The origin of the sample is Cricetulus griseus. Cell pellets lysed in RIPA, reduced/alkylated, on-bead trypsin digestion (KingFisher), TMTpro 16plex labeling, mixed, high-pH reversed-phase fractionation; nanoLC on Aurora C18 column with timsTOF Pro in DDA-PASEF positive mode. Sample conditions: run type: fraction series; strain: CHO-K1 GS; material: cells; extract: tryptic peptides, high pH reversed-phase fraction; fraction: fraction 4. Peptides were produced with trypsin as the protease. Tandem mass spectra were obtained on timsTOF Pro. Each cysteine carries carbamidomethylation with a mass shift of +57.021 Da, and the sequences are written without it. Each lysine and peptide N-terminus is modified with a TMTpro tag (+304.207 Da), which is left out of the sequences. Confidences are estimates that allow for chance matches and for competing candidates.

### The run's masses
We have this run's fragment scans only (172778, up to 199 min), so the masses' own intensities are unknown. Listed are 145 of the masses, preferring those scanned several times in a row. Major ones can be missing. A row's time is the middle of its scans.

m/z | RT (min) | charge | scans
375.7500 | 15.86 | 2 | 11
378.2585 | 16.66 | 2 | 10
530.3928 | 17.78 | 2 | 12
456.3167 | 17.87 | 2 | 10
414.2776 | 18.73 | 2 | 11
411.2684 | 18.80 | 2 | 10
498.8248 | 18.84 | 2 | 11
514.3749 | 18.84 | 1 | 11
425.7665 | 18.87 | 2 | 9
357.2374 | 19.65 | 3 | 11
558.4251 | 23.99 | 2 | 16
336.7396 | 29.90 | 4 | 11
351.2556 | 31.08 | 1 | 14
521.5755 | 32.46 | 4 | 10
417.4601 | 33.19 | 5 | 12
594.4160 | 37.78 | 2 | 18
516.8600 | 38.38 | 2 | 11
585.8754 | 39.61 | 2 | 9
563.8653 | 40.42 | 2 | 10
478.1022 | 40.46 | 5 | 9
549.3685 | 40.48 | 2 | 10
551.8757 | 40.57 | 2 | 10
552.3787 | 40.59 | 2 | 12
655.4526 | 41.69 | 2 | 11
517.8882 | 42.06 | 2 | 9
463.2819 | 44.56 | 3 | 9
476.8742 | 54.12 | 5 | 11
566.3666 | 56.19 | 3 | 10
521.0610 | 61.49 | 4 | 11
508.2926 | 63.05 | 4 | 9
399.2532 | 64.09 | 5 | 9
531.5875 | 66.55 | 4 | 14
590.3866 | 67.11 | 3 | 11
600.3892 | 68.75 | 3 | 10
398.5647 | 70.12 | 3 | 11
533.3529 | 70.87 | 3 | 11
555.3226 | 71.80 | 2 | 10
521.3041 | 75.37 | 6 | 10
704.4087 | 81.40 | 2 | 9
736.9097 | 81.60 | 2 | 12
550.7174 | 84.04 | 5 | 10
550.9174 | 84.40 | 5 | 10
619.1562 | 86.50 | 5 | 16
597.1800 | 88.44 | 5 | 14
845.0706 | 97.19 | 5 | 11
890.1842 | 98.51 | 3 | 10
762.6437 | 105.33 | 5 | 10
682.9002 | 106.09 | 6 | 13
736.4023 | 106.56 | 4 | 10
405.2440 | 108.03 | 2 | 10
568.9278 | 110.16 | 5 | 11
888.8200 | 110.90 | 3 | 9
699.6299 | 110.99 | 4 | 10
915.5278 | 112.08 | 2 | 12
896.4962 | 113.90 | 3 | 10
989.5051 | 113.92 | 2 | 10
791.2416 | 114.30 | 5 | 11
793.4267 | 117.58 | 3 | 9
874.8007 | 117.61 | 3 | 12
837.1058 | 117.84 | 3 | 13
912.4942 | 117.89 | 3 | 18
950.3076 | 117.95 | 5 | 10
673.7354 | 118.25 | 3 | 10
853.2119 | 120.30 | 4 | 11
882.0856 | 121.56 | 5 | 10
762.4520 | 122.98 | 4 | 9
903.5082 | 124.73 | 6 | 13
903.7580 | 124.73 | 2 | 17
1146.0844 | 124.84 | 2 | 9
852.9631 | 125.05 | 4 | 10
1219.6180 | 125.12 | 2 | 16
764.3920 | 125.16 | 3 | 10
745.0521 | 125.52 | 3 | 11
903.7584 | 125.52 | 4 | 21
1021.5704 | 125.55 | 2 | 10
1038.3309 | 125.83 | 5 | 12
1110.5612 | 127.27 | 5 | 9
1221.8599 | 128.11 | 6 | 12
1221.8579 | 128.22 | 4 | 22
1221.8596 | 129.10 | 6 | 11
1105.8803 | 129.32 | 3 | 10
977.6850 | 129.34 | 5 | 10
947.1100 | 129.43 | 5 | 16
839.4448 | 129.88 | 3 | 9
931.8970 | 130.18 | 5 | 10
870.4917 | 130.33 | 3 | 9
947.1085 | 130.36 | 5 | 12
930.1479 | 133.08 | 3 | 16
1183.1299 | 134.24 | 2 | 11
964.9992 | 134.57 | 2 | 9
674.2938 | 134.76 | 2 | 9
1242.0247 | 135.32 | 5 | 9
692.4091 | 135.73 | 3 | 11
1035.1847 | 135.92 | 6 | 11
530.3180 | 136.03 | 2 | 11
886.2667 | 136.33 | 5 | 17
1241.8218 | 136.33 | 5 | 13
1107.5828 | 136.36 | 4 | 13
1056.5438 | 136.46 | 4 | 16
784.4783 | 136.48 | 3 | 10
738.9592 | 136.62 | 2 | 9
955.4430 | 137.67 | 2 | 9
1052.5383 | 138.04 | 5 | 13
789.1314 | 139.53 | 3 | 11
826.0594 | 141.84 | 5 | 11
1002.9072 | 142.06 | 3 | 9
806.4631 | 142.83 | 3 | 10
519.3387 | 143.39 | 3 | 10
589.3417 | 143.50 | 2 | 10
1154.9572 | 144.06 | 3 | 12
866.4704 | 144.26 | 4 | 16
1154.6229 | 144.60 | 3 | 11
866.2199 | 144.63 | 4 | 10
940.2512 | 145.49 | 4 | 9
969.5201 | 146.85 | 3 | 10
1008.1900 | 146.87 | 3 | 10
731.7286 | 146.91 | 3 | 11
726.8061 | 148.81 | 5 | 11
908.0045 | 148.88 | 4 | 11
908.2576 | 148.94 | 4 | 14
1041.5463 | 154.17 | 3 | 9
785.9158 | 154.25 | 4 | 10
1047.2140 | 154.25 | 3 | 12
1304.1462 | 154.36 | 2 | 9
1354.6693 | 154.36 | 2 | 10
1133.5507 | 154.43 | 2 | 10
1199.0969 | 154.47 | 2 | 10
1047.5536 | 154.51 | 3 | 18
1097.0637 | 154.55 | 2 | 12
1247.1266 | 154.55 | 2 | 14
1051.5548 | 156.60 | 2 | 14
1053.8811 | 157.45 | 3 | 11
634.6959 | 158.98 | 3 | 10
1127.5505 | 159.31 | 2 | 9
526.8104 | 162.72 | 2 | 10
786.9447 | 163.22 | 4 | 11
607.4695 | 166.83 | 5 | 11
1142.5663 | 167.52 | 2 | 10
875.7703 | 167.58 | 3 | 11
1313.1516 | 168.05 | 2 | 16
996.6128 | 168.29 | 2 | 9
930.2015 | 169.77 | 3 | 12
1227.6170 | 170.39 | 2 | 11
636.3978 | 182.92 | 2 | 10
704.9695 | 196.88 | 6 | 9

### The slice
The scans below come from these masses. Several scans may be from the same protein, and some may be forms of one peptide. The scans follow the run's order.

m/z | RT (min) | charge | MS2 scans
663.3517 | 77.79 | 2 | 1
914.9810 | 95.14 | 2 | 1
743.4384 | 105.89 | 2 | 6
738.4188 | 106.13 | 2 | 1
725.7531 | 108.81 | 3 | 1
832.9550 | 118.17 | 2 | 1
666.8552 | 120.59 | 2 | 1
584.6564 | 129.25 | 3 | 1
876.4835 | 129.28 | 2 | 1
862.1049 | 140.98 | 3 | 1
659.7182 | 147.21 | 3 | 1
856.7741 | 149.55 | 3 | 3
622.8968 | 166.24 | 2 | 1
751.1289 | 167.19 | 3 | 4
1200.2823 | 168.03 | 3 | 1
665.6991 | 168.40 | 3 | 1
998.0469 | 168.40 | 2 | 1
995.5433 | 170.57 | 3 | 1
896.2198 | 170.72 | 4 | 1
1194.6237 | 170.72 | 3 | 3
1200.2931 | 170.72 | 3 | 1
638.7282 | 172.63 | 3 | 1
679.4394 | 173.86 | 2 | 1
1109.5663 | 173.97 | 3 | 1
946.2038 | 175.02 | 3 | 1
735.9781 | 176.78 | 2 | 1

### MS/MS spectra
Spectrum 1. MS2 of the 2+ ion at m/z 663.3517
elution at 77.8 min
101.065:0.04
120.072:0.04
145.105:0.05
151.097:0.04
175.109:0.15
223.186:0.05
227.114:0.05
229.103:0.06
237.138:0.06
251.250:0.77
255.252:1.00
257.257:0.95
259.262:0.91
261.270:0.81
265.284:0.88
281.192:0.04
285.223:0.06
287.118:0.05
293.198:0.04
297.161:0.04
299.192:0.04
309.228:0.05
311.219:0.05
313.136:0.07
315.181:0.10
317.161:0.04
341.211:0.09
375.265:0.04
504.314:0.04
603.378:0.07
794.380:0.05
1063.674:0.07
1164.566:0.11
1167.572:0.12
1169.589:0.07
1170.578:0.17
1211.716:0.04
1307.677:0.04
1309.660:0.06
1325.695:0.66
Candidates, best first:
* NLAVAMCSR (probable, 90%)
Assignments: b(3) 603.38, y(7) 794.38, parent 1325.70

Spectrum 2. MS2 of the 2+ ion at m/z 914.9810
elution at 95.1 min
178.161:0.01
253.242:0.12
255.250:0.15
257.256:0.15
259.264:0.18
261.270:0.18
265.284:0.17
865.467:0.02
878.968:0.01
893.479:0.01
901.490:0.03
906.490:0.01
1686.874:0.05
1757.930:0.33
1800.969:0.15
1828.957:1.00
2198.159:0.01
Candidates, best first: unassigned

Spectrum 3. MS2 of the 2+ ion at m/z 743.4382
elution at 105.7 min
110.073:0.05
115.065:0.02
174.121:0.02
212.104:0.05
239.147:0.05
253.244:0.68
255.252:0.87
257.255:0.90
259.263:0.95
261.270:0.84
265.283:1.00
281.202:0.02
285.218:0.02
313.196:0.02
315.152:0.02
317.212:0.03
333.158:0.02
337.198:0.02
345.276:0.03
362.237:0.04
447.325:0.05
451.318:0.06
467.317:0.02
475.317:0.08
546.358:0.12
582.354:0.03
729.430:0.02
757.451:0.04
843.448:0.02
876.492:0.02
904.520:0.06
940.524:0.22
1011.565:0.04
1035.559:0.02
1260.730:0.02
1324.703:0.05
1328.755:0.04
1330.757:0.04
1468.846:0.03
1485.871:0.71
Candidates, best first:
* GIAPNFMK (probable, 90%)
Assignments: b(1) 362.24, a(2) 447.33, y(1) 451.32, b(2) 475.32, b(3) 546.36, y(2) 582.35, y(3) 729.43, b(5) 757.45, b(6) 904.52, y(5) 940.52, y(6) 1011.57, b(7) 1035.56, parent 1485.87

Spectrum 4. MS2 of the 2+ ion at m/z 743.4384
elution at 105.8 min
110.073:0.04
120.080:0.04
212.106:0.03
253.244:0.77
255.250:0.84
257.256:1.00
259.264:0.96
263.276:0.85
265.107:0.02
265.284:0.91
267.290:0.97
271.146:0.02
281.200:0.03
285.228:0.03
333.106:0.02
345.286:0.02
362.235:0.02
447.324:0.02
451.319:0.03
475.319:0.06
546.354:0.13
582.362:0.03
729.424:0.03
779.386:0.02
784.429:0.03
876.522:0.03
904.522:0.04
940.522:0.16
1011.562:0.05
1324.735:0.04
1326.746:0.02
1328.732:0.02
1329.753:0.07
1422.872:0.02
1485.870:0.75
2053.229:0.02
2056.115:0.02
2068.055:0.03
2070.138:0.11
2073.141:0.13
The same precursor as scan 3 and at about the same time. Recurring here: that scan's b(2), b(3), b(6), y(1), y(2), y(3), y(5) and y(6).
Candidates, best first:
* GIAPNFMK (probable, 90%)
Assignments: immonium F 120.08, b(1) 362.24, a(2) 447.32, y(1) 451.32, b(2) 475.32, b(3) 546.35, y(2) 582.36, y(3) 729.42, a(6) 876.52, b(6) 904.52, y(5) 940.52, y(6) 1011.56, parent 1485.87

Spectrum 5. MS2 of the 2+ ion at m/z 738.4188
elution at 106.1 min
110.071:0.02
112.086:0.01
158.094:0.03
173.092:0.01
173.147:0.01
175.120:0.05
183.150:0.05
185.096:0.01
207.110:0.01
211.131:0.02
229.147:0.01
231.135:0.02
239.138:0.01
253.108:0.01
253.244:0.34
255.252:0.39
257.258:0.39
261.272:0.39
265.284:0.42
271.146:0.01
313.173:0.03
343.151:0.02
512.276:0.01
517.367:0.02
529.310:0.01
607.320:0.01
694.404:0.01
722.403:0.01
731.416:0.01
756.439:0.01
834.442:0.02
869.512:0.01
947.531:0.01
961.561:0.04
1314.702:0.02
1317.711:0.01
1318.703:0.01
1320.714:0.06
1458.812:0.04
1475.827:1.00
Candidates, best first:
* NGMLNISPIGR (probable, 90%)
Assignments: immonium R-NH3 112.09, y(1)-NH3 158.09, y(1) 175.12, y(5)-NH3 512.28, y(5) 529.31, b(3) 607.32, y(7) 756.44, b(5) 834.44, y(8) 869.51, b(6) 947.53, parent 1475.83

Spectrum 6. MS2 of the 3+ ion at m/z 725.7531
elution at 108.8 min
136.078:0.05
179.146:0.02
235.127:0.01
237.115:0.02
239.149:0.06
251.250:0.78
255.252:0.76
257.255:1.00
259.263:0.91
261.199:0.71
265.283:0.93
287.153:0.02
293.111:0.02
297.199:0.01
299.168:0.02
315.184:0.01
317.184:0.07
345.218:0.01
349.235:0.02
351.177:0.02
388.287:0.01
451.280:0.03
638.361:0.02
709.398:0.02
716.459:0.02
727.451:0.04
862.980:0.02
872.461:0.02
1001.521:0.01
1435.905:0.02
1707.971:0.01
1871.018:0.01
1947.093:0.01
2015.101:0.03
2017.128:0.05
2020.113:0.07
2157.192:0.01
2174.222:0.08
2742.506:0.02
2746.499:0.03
Candidates, best first:
* FWAYEQYKK (probable, 90%)
Assignments: immonium Y 136.08, b(2) 638.36, b(3) 709.40, b(4) 872.46

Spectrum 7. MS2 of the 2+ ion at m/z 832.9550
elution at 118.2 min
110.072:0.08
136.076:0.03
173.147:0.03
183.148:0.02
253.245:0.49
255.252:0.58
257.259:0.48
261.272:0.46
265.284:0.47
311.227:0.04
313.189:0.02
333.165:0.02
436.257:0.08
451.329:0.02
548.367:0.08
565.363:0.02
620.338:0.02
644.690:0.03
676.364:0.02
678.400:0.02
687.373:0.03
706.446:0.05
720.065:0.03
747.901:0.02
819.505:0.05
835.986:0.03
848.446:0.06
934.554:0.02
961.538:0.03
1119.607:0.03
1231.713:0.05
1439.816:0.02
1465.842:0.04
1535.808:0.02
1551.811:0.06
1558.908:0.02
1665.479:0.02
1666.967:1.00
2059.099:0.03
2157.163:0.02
Candidates, best first: no reliable match

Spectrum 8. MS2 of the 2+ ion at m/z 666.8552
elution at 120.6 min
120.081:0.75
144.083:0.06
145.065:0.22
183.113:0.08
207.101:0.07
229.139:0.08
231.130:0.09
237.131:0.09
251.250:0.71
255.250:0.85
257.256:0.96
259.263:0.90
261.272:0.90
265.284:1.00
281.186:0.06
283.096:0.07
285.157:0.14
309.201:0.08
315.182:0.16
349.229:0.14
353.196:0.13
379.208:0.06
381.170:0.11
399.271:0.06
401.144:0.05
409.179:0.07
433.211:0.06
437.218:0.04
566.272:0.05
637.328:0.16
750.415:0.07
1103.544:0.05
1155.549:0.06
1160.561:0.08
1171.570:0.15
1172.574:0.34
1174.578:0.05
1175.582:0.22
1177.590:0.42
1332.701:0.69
Candidates, best first:
* SMNIFGGFR (probable, 90%)
Assignments: immonium F 120.08, y(3) 379.21, y(5)-NH3 566.27, b(3) 637.33, b(4) 750.42, parent 1332.70

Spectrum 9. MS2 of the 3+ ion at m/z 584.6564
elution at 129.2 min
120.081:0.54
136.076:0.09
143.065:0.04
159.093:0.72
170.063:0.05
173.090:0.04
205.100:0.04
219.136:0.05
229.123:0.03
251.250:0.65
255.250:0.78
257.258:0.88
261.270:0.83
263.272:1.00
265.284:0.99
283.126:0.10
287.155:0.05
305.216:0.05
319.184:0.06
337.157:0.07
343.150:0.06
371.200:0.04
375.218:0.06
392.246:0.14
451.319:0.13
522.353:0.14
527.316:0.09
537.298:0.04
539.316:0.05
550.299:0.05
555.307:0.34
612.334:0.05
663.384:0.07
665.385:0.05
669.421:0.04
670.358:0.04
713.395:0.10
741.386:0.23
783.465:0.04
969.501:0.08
Candidates, best first:
* SYWLDNFAK (confident, 99%)
Assignments: immonium F 120.08, immonium Y 136.08, immonium W 159.09, b(1) 392.25, y(1) 451.32, y(2) 522.35, a(2) 527.32, b(2)-H2O 537.30, b(2) 555.31, y(3) 669.42, a(3) 713.40, b(3) 741.39, y(4) 783.47, b(5) 969.50

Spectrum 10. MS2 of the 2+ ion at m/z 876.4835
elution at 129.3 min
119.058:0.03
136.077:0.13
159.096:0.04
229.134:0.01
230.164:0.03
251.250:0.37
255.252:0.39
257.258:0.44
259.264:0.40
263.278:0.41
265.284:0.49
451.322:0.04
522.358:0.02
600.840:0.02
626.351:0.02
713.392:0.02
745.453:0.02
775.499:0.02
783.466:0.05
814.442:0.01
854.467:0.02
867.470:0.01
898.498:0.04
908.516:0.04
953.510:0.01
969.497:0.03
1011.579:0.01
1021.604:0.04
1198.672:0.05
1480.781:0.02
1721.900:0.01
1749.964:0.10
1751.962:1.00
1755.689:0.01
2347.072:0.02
The same neutral mass as scan 9, at another charge and at about the same time. The peaks in common include scan 9's b(5), y(1), y(2) and y(4).
Candidates, best first:
* SYWLDNFAK (probable, 90%)
Assignments: immonium Y 136.08, y(1) 451.32, y(2) 522.36, a(3) 713.39, y(4) 783.47, b(4) 854.47, parent-H2O^2 867.47, y(5) 898.50, b(5) 969.50, y(6) 1011.58, parent 1751.96
Likely interfering peptide: AQIAGYLYGVSPPDNPQVK, charge 3, m/z 875.82; its peaks: b(5) 745.45, y(4) 775.50, b(6) 908.52, b(7) 1021.60, y(8) 1198.67

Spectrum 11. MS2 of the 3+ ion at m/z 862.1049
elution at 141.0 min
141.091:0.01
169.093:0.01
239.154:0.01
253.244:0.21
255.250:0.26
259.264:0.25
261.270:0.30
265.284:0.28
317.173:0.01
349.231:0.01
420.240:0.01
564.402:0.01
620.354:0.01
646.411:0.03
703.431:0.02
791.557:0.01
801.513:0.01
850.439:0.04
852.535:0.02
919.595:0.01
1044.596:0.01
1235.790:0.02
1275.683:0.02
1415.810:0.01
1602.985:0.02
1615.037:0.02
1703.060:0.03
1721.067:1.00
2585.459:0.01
Candidates, best first:
* M[+15.9949]QAQAMAEGAPQLSMVGLFQR (possible, 60%)
Assignments: y(5) 620.35, b(5) 850.44, y(11) 1275.68

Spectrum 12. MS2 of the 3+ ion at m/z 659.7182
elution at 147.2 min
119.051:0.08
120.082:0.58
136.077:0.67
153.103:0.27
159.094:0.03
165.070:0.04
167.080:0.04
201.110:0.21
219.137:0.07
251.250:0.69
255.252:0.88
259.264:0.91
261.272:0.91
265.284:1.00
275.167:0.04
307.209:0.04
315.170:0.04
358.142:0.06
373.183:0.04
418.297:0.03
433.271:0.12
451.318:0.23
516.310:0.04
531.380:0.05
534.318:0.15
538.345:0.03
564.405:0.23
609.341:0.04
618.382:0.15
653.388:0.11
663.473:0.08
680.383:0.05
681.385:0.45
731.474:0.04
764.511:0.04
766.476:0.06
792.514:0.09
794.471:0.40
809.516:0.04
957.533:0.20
Candidates, best first:
* QTFIYPMEVLK (confident, 99%)
Assignments: immonium F 120.08, immonium Y 136.08, internal-PME 358.14, b(1) 433.27, y(1) 451.32, b(2)-H2O 516.31, b(2) 534.32, y(2) 564.41, a(3) 653.39, y(3) 663.47, b(3) 681.39, a(4) 766.48, y(4) 792.51, b(4) 794.47, b(5) 957.53

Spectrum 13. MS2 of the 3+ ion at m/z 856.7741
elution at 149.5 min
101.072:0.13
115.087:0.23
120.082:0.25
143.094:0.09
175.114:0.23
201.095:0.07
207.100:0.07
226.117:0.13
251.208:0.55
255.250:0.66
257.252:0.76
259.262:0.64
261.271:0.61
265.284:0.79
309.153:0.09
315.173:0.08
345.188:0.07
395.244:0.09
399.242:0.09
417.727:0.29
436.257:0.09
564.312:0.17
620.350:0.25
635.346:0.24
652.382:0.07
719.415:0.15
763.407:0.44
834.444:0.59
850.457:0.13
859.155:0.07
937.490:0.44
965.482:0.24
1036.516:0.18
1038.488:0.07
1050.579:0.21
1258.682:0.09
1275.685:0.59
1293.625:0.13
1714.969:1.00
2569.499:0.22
Candidates, best first:
* MQAQAMAEGAPQLSMVGLFQR (confident, 99%)
Assignments: immonium Q 101.07, immonium F 120.08, internal-GAP 226.12, b(1) 436.26, b(2) 564.31, y(5) 620.35, b(3) 635.35, y(6) 719.42, b(4) 763.41, b(5) 834.44, y(7) 850.46, y(8) 937.49, b(6) 965.48, b(7) 1036.52, y(9) 1050.58, y(11) 1275.69, b(10) 1293.63

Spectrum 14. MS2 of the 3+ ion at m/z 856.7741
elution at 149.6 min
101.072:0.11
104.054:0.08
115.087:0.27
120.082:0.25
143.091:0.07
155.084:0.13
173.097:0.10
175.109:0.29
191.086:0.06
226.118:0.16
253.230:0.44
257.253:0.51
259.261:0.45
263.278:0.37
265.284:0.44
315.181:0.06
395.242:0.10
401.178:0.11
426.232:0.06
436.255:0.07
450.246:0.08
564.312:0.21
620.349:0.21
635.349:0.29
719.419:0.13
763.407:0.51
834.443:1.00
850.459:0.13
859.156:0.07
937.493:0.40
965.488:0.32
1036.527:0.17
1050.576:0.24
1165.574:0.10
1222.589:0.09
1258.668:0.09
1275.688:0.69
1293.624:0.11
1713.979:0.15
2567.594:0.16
The same precursor as scan 13 and at about the same time. Recurring here: that scan's b(7), b(10), y(5), y(6), y(7), y(8), y(9) and y(11).
Candidates, best first:
* MQAQAMAEGAPQLSMVGLFQR (confident, 99%)
Assignments: immonium Q 101.07, immonium M 104.05, immonium F 120.08, internal-PQ 226.12, internal-PQLS 426.23, b(1) 436.26, y(3) 450.25, b(2) 564.31, y(5) 620.35, b(3) 635.35, y(6) 719.42, b(4) 763.41, b(5) 834.44, y(7) 850.46, y(8) 937.49, b(6) 965.49, b(7) 1036.53, y(9) 1050.58, b(8) 1165.57, b(9) 1222.59, y(11)-NH3 1258.67, y(11) 1275.69, b(10) 1293.62

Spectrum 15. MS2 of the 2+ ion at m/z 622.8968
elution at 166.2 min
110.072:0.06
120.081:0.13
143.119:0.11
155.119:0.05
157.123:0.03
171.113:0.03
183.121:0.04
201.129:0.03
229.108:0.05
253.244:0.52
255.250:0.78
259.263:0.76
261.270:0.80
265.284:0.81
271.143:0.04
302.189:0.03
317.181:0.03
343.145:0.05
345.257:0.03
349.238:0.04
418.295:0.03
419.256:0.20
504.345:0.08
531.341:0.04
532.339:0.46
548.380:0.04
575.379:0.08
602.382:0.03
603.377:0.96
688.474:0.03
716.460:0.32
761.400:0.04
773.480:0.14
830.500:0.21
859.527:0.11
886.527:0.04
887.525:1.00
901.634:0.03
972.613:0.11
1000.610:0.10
Candidates, best first:
* NLALGGGLLL (confident, 99%)
Assignments: internal-LG-CO 143.12, internal-LG 171.11, b(1) 419.26, a(2) 504.35, b(2) 532.34, a(3) 575.38, b(3) 603.38, b(4) 716.46, b(5) 773.48, b(6) 830.50, a(7) 859.53, b(7) 887.53, a(8) 972.61, b(8) 1000.61

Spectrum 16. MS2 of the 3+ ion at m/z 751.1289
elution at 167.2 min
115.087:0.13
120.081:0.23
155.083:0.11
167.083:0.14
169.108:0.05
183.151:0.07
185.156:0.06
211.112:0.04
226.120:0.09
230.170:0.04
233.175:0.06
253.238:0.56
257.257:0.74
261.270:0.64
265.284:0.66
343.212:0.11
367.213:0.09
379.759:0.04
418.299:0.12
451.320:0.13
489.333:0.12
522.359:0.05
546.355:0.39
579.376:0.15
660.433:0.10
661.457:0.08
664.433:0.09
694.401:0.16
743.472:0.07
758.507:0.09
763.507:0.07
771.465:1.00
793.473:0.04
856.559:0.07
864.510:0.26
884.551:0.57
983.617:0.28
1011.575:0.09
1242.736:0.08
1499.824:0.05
Candidates, best first: unidentified
Some peaks fit a peptide that may have been co-isolated: LAGPQLVQMFIGDGAK, charge 3, m/z 751.77; its peaks: y(1) 451.32, b(2) 489.33, y(2) 522.36, b(3) 546.36, y(3) 579.38, y(4) 694.40, b(5) 771.47, y(6) 864.51, b(6) 884.55, b(7) 983.62, y(7) 1011.58

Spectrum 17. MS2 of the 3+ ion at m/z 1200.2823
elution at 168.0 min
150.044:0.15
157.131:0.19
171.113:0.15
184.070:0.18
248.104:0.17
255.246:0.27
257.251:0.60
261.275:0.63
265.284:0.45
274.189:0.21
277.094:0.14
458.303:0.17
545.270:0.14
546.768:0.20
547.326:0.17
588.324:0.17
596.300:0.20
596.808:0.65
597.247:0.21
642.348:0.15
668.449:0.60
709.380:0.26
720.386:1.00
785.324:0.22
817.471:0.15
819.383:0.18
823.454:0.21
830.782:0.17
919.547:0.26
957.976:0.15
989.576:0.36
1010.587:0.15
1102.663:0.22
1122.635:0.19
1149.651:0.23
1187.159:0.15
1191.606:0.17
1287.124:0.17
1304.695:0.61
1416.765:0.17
Candidates, best first:
* DSVNPGM[+15.9949]AVLLGCGALSSTCGQLASYPLALVR with an M+1 precursor (likely, 80%)
* DSVNPGM[+15.9949]AVLLGCGALSSTCGQ[+0.9840]LASYPLALVR (unlikely, 5%)
Either deamidation, or the instrument picked a heavier isotope.
Assignments, assuming the first: y(2) 274.19, y(4) 458.30, b(3)-H2O 588.32, y(6) 668.45, b(4) 720.39, y(9) 989.58, y(10) 1102.66, b(9) 1191.61, b(10) 1304.70

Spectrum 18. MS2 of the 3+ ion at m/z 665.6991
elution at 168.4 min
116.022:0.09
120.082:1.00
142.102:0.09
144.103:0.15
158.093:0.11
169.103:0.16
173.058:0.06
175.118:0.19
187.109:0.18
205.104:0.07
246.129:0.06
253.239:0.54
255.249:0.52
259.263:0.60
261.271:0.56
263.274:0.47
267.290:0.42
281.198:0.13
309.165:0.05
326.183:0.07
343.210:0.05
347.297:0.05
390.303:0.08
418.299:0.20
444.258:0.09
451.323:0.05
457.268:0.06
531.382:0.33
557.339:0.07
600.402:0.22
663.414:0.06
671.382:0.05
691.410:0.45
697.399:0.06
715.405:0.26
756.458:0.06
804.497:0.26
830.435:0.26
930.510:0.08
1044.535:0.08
Candidates, best first:
* ILCLFDVDGTLTPAR (confident, 99%)
Assignments: immonium F 120.08, y(1)-NH3 158.09, y(1) 175.12, y(3)-NH3 326.18, y(3) 343.21, a(1) 390.30, b(1) 418.30, y(4) 444.26, b(2) 531.38, y(5) 557.34, a(3) 663.41, b(3) 691.41, y(7)-H2O 697.40, y(7) 715.41, b(4) 804.50, y(8) 830.44, y(10) 1044.54

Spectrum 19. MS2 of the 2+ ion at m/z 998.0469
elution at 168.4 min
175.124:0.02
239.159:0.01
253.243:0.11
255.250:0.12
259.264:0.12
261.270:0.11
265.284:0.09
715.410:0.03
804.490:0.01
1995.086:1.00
Candidates, best first:
* ILCLFDVDGTLTPAR (possible, 60%)
Assignments: y(7) 715.41, b(4) 804.49, parent 1995.09

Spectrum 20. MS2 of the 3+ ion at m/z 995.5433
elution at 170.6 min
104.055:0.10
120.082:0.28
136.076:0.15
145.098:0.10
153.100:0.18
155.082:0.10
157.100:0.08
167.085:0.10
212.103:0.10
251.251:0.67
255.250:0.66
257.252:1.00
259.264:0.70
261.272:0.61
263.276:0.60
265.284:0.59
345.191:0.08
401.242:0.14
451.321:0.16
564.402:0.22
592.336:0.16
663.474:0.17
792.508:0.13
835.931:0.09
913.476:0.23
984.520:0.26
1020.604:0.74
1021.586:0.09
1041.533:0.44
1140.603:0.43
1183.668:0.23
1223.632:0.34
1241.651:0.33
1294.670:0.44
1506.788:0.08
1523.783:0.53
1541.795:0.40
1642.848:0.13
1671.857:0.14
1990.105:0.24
Relative to scan 12, this peptide measures about 1007.48 Da heavier. The peaks in common include that scan's y(1), y(2), y(3) and y(4). Moved by the same mass: scan 12's b(2) to 1541.80 (b(13) here).
Candidates, best first:
* FVSGSMAGVTAQTFIYPMEVLK (confident, 99%)
Assignments: immonium M 104.06, immonium F 120.08, immonium Y 136.08, y(1) 451.32, y(2) 564.40, y(7)^2 592.34, y(3) 663.47, y(4) 792.51, b(6) 913.48, b(7) 984.52, y(6) 1020.60, b(8) 1041.53, b(9) 1140.60, y(7) 1183.67, b(10)-H2O 1223.63, b(10) 1241.65, b(11)-H2O 1294.67, b(13)-H2O 1523.78, b(13) 1541.80, b(14)-NH3 1671.86

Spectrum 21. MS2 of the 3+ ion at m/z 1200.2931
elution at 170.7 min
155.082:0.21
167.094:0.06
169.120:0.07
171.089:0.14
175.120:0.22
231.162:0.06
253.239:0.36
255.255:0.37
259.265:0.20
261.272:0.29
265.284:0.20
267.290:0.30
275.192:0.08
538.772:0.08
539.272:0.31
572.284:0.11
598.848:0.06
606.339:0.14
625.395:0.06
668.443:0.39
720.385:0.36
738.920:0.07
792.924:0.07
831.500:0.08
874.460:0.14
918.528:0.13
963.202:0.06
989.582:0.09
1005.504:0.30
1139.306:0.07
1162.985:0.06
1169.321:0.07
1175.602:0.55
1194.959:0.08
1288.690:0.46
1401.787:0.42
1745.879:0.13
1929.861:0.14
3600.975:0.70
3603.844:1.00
Candidates, best first:
* DSVNPGMAVLLGCGALSSTCGQLASYP[+15.9949]LALVR with an M+1 precursor (possible, 55%)
* DSVNPGM[+15.9949]AVLLGCGALSSTCGQLASYPLALVR with an M+1 precursor (unlikely, 35%)
Localization is not certain.
Assignments, assuming the first: y(1) 175.12, b(3) 606.34, b(4) 720.39, b(6) 874.46, b(7) 1005.50, b(9) 1175.60, b(10) 1288.69, b(11) 1401.79

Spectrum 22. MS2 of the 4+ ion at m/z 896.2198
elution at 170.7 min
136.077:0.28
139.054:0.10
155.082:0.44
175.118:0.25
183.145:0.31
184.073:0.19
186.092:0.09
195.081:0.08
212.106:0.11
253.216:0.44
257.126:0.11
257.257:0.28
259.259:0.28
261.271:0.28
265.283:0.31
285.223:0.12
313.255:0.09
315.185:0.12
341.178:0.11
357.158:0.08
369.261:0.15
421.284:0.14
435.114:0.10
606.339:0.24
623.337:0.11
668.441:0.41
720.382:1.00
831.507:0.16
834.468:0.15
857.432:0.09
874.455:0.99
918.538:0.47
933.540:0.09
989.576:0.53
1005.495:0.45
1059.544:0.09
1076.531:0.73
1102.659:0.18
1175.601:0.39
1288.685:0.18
Candidates, best first:
* DSVNPGMAVLLGCGALSSTCGQLASYPLALVR (probable, 90%)
Assignments: immonium Y 136.08, internal-PG 155.08, y(1) 175.12, internal-PGMA 357.16, y(3)-H2O 369.26, b(3) 606.34, y(6) 668.44, b(4) 720.38, y(7) 831.51, b(6)-NH3 857.43, b(6) 874.46, y(8) 918.54, y(9) 989.58, b(7) 1005.50, b(8) 1076.53, y(10) 1102.66, b(9) 1175.60, b(10) 1288.69

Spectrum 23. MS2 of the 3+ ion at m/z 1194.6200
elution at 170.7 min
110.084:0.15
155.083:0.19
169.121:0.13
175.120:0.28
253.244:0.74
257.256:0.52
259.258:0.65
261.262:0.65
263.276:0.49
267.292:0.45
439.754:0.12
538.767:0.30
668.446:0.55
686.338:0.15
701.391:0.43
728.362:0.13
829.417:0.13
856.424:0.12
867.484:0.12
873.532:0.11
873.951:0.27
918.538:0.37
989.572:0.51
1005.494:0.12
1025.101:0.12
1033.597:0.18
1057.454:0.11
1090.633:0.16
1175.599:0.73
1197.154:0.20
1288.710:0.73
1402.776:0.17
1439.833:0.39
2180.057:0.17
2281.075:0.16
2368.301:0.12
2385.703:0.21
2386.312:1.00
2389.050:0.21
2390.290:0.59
Same neutral mass as scan 22, at another charge and at about the same time. Shared peaks include that scan's b(7), b(9), y(1), y(6), y(8) and y(9).
Candidates, best first:
* DSVNPGMAVLLGCGALSSTCGQLASYPLALVR (possible, 60%)
Assignments: y(1) 175.12, y(6) 668.45, y(8) 918.54, y(9) 989.57, b(7) 1005.49, b(9) 1175.60

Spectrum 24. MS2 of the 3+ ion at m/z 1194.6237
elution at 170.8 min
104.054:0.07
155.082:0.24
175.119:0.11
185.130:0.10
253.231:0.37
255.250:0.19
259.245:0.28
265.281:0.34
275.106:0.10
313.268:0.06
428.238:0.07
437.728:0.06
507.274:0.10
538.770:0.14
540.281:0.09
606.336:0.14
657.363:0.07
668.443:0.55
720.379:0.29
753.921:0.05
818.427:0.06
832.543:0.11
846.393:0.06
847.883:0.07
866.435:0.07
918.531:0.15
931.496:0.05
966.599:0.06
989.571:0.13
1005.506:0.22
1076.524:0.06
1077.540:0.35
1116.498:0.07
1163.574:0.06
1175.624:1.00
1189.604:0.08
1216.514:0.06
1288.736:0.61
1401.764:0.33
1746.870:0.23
Same neutral mass as scan 22, in a different charge state and at about the same time. The peaks in common include scan 22's b(3), b(4), b(7), b(8), y(1), y(6), y(8) and y(9).
Candidates, best first:
* DSVNPGMAVLLGCGALSSTCGQLASYPLALVR (probable, 90%)
Assignments: immonium M 104.05, internal-PG 155.08, y(1) 175.12, b(2) 507.27, b(3) 606.34, y(6) 668.44, b(4) 720.38, y(15)^2 818.43, y(8) 918.53, y(9) 989.57, b(7) 1005.51, b(8) 1076.52, b(11) 1401.76, b(15) 1746.87

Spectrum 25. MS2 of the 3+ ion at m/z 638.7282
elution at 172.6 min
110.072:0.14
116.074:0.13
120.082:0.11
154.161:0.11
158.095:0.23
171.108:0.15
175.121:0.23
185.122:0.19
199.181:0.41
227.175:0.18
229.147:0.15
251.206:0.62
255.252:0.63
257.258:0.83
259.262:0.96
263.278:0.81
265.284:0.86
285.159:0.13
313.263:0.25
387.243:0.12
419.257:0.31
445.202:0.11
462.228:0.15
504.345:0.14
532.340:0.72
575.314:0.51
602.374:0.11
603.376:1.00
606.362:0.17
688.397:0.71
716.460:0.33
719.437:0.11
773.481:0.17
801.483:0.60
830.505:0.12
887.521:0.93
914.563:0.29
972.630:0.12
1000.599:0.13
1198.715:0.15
Compared with scan 15, this peptide measures about 669.38 Da heavier. The peaks in common include scan 15's b(1), b(2), b(3), b(4), b(5), b(6), b(7) and b(8).
Candidates, best first:
* NLALGGGLLLLLAESR (confident, 99%)
Assignments: y(1)-NH3 158.10, y(1) 175.12, internal-LL-CO 199.18, internal-LL 227.18, b(1) 419.26, y(4)-NH3 445.20, y(4) 462.23, a(2) 504.35, b(2) 532.34, y(5) 575.31, b(3) 603.38, y(6) 688.40, b(4) 716.46, b(5) 773.48, y(7) 801.48, b(6) 830.51, b(7) 887.52, y(8) 914.56, b(8) 1000.60, y(12) 1198.72

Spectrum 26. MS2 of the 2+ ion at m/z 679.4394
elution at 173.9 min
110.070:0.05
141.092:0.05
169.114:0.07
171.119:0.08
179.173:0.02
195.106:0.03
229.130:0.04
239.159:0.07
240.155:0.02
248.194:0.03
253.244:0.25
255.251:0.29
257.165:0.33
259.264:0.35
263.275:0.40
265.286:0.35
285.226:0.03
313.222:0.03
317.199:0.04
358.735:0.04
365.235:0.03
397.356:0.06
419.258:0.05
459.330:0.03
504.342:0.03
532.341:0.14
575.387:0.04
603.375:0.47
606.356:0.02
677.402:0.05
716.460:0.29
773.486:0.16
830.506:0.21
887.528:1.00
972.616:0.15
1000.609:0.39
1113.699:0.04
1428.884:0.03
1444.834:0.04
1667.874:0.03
Relative to scan 15, the neutral mass is about 113.09 Da heavier. The peaks in common include scan 15's b(1), b(2), b(3), b(4), b(5), b(6), b(7) and b(8).
Candidates, best first:
* NLALGGGLLLL (confident, 99%)
Assignments: b(1) 419.26, a(2) 504.34, b(2) 532.34, a(3) 575.39, b(3) 603.38, b(4) 716.46, b(5) 773.49, b(6) 830.51, b(7) 887.53, a(8) 972.62, b(8) 1000.61, b(9) 1113.70

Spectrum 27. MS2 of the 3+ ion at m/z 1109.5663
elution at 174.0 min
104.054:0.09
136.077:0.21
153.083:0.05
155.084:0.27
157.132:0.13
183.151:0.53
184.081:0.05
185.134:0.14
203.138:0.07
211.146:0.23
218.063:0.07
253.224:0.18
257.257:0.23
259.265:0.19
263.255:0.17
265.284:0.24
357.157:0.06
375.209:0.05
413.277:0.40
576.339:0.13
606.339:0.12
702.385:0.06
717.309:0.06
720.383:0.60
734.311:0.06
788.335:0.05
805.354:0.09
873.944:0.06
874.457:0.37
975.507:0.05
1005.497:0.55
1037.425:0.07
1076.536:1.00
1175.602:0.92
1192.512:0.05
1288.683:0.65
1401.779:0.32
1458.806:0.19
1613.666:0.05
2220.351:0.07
Compared with scan 24, the neutral mass is about 255.17 Da lighter. Recurring here: scan 24's b(3), b(4), b(7), b(8) and b(11). Moved by the same mass: scan 24's y(6) to 413.28 (y(4) here).
Candidates, best first:
* DSVNPGMAVLLGCGALSSTCGQLASYPLAL (probable, 90%)
Assignments: immonium M 104.05, immonium Y 136.08, y(2) 203.14, internal-PGMA 357.16, y(4) 413.28, y(5) 576.34, b(3) 606.34, b(4) 720.38, b(6) 874.46, b(7) 1005.50, b(8) 1076.54, b(9) 1175.60, b(10) 1288.68, b(11) 1401.78, b(12) 1458.81

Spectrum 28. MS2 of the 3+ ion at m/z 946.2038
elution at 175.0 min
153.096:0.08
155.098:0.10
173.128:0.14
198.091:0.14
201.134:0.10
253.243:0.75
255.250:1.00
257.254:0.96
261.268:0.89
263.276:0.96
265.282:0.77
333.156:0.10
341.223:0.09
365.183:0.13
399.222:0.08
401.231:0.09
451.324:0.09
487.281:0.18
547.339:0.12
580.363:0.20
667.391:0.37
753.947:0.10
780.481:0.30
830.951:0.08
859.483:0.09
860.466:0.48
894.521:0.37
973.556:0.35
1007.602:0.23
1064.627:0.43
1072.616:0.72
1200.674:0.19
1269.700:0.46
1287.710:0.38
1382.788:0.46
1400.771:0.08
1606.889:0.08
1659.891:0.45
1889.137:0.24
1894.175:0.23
Candidates, best first:
* IEPSEIVQSLQMLGLNLSEK (confident, 99%)
Assignments: y(1) 451.32, b(2) 547.34, y(2) 580.36, y(3) 667.39, y(4) 780.48, b(5) 860.47, y(5) 894.52, b(6) 973.56, y(6) 1007.60, y(7) 1064.63, b(7) 1072.62, b(8) 1200.67, b(9)-H2O 1269.70, b(9) 1287.71, b(10)-H2O 1382.79, b(10) 1400.77, b(12) 1659.89

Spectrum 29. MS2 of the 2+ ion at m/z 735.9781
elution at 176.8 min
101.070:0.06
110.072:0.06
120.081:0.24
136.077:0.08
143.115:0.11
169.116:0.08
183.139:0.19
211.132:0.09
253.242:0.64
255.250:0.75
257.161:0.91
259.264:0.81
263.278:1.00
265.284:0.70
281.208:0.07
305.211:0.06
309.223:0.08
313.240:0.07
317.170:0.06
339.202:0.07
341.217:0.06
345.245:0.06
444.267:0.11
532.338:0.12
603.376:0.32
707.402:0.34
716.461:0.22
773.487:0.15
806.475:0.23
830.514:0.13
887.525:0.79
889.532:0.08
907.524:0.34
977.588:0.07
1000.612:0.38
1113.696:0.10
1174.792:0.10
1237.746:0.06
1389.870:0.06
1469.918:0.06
Compared with scan 26, the neutral mass is about 113.08 Da heavier. The peaks in common include that scan's b(2), b(3), b(4), b(5), b(6), b(7), b(8) and b(9).
Candidates, best first:
* NLALGGGLLLLL (confident, 99%)
Assignments: internal-GGLL 341.22, b(2) 532.34, b(3) 603.38, b(4) 716.46, b(5) 773.49, b(6) 830.51, b(7) 887.53, b(8) 1000.61, b(9) 1113.70

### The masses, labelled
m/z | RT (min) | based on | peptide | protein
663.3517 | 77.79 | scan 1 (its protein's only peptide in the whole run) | NLAVAMCSR | Psmg4 (rests on one peptide)
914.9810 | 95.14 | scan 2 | no label | -
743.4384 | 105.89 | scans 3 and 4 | GIAPNFMK | Slc25a24
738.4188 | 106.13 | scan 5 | NGMLNISPIGR | Pmm1
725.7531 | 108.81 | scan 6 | FWAYEQYKK | Slc25a24
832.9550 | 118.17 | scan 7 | no label | -
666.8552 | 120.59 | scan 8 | SMNIFGGFR | Slc25a24
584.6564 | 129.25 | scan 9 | SYWLDNFAK | Slc25a24
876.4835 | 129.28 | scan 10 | SYWLDNFAK | Slc25a24
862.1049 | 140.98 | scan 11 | M[+15.9949]QAQAMAEGAPQLSMVGLFQR (uncertain) | Slc25a24, if the peptide is right
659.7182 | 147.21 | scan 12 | QTFIYPMEVLK | Slc25a24
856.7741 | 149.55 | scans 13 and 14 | MQAQAMAEGAPQLSMVGLFQR | Slc25a24
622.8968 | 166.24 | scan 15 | NLALGGGLLL | Surf4
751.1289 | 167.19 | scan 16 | no label | -
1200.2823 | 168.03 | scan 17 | DSVNPGM[+15.9949]AVLLGCGALSSTCGQLASYPLALVR with an M+1 precursor (uncertain) | Slc25a24
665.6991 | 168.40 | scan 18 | ILCLFDVDGTLTPAR | Pmm1
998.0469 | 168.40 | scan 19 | ILCLFDVDGTLTPAR (uncertain) | Pmm1, if the peptide is right
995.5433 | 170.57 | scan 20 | FVSGSMAGVTAQTFIYPMEVLK | Slc25a24
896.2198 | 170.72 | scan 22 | DSVNPGMAVLLGCGALSSTCGQLASYPLALVR | Slc25a24
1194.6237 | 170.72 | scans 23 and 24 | DSVNPGMAVLLGCGALSSTCGQLASYPLALVR | Slc25a24
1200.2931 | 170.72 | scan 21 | DSVNPGMAVLLGCGALSSTCGQLASYP[+15.9949]LALVR with an M+1 precursor (site uncertain) | Slc25a24
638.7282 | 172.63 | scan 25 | NLALGGGLLLLLAESR | Surf4
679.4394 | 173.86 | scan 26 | NLALGGGLLLL | Surf4
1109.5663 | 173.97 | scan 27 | DSVNPGMAVLLGCGALSSTCGQLASYPLAL | Slc25a24
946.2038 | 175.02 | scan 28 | IEPSEIVQSLQMLGLNLSEK | Slc25a24
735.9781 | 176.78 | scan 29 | NLALGGGLLLLL | Surf4

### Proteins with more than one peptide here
- Scans 3, 4, 6, 8, 9, 10, 12, 13, 14, 17, 20, 21, 22, 24, 27 and 28: 10 peptides of Mitochondrial adenyl nucleotide antiporter SLC25A24 (Slc25a24, A0A8C2MCZ0). These scans cover residues 106-125, 229-237, 267-275, 290-311, 368-408, 411-431 and 444-451 of its 475 residues. Scans 11 and 23 may belong here too.
- Scans 5 and 18: 2 peptides of Phosphomannomutase (Pmm1, A0A8C2QML2). These scans cover residues 14-28 and 133-143 of its 262 residues. Scan 19 may belong here too.
- Scans 15, 25, 26 and 29: 4 peptides of Surfeit locus protein 4 (Surf4, A0A8C2N094). These scans cover residues 120-135 of its 269 residues.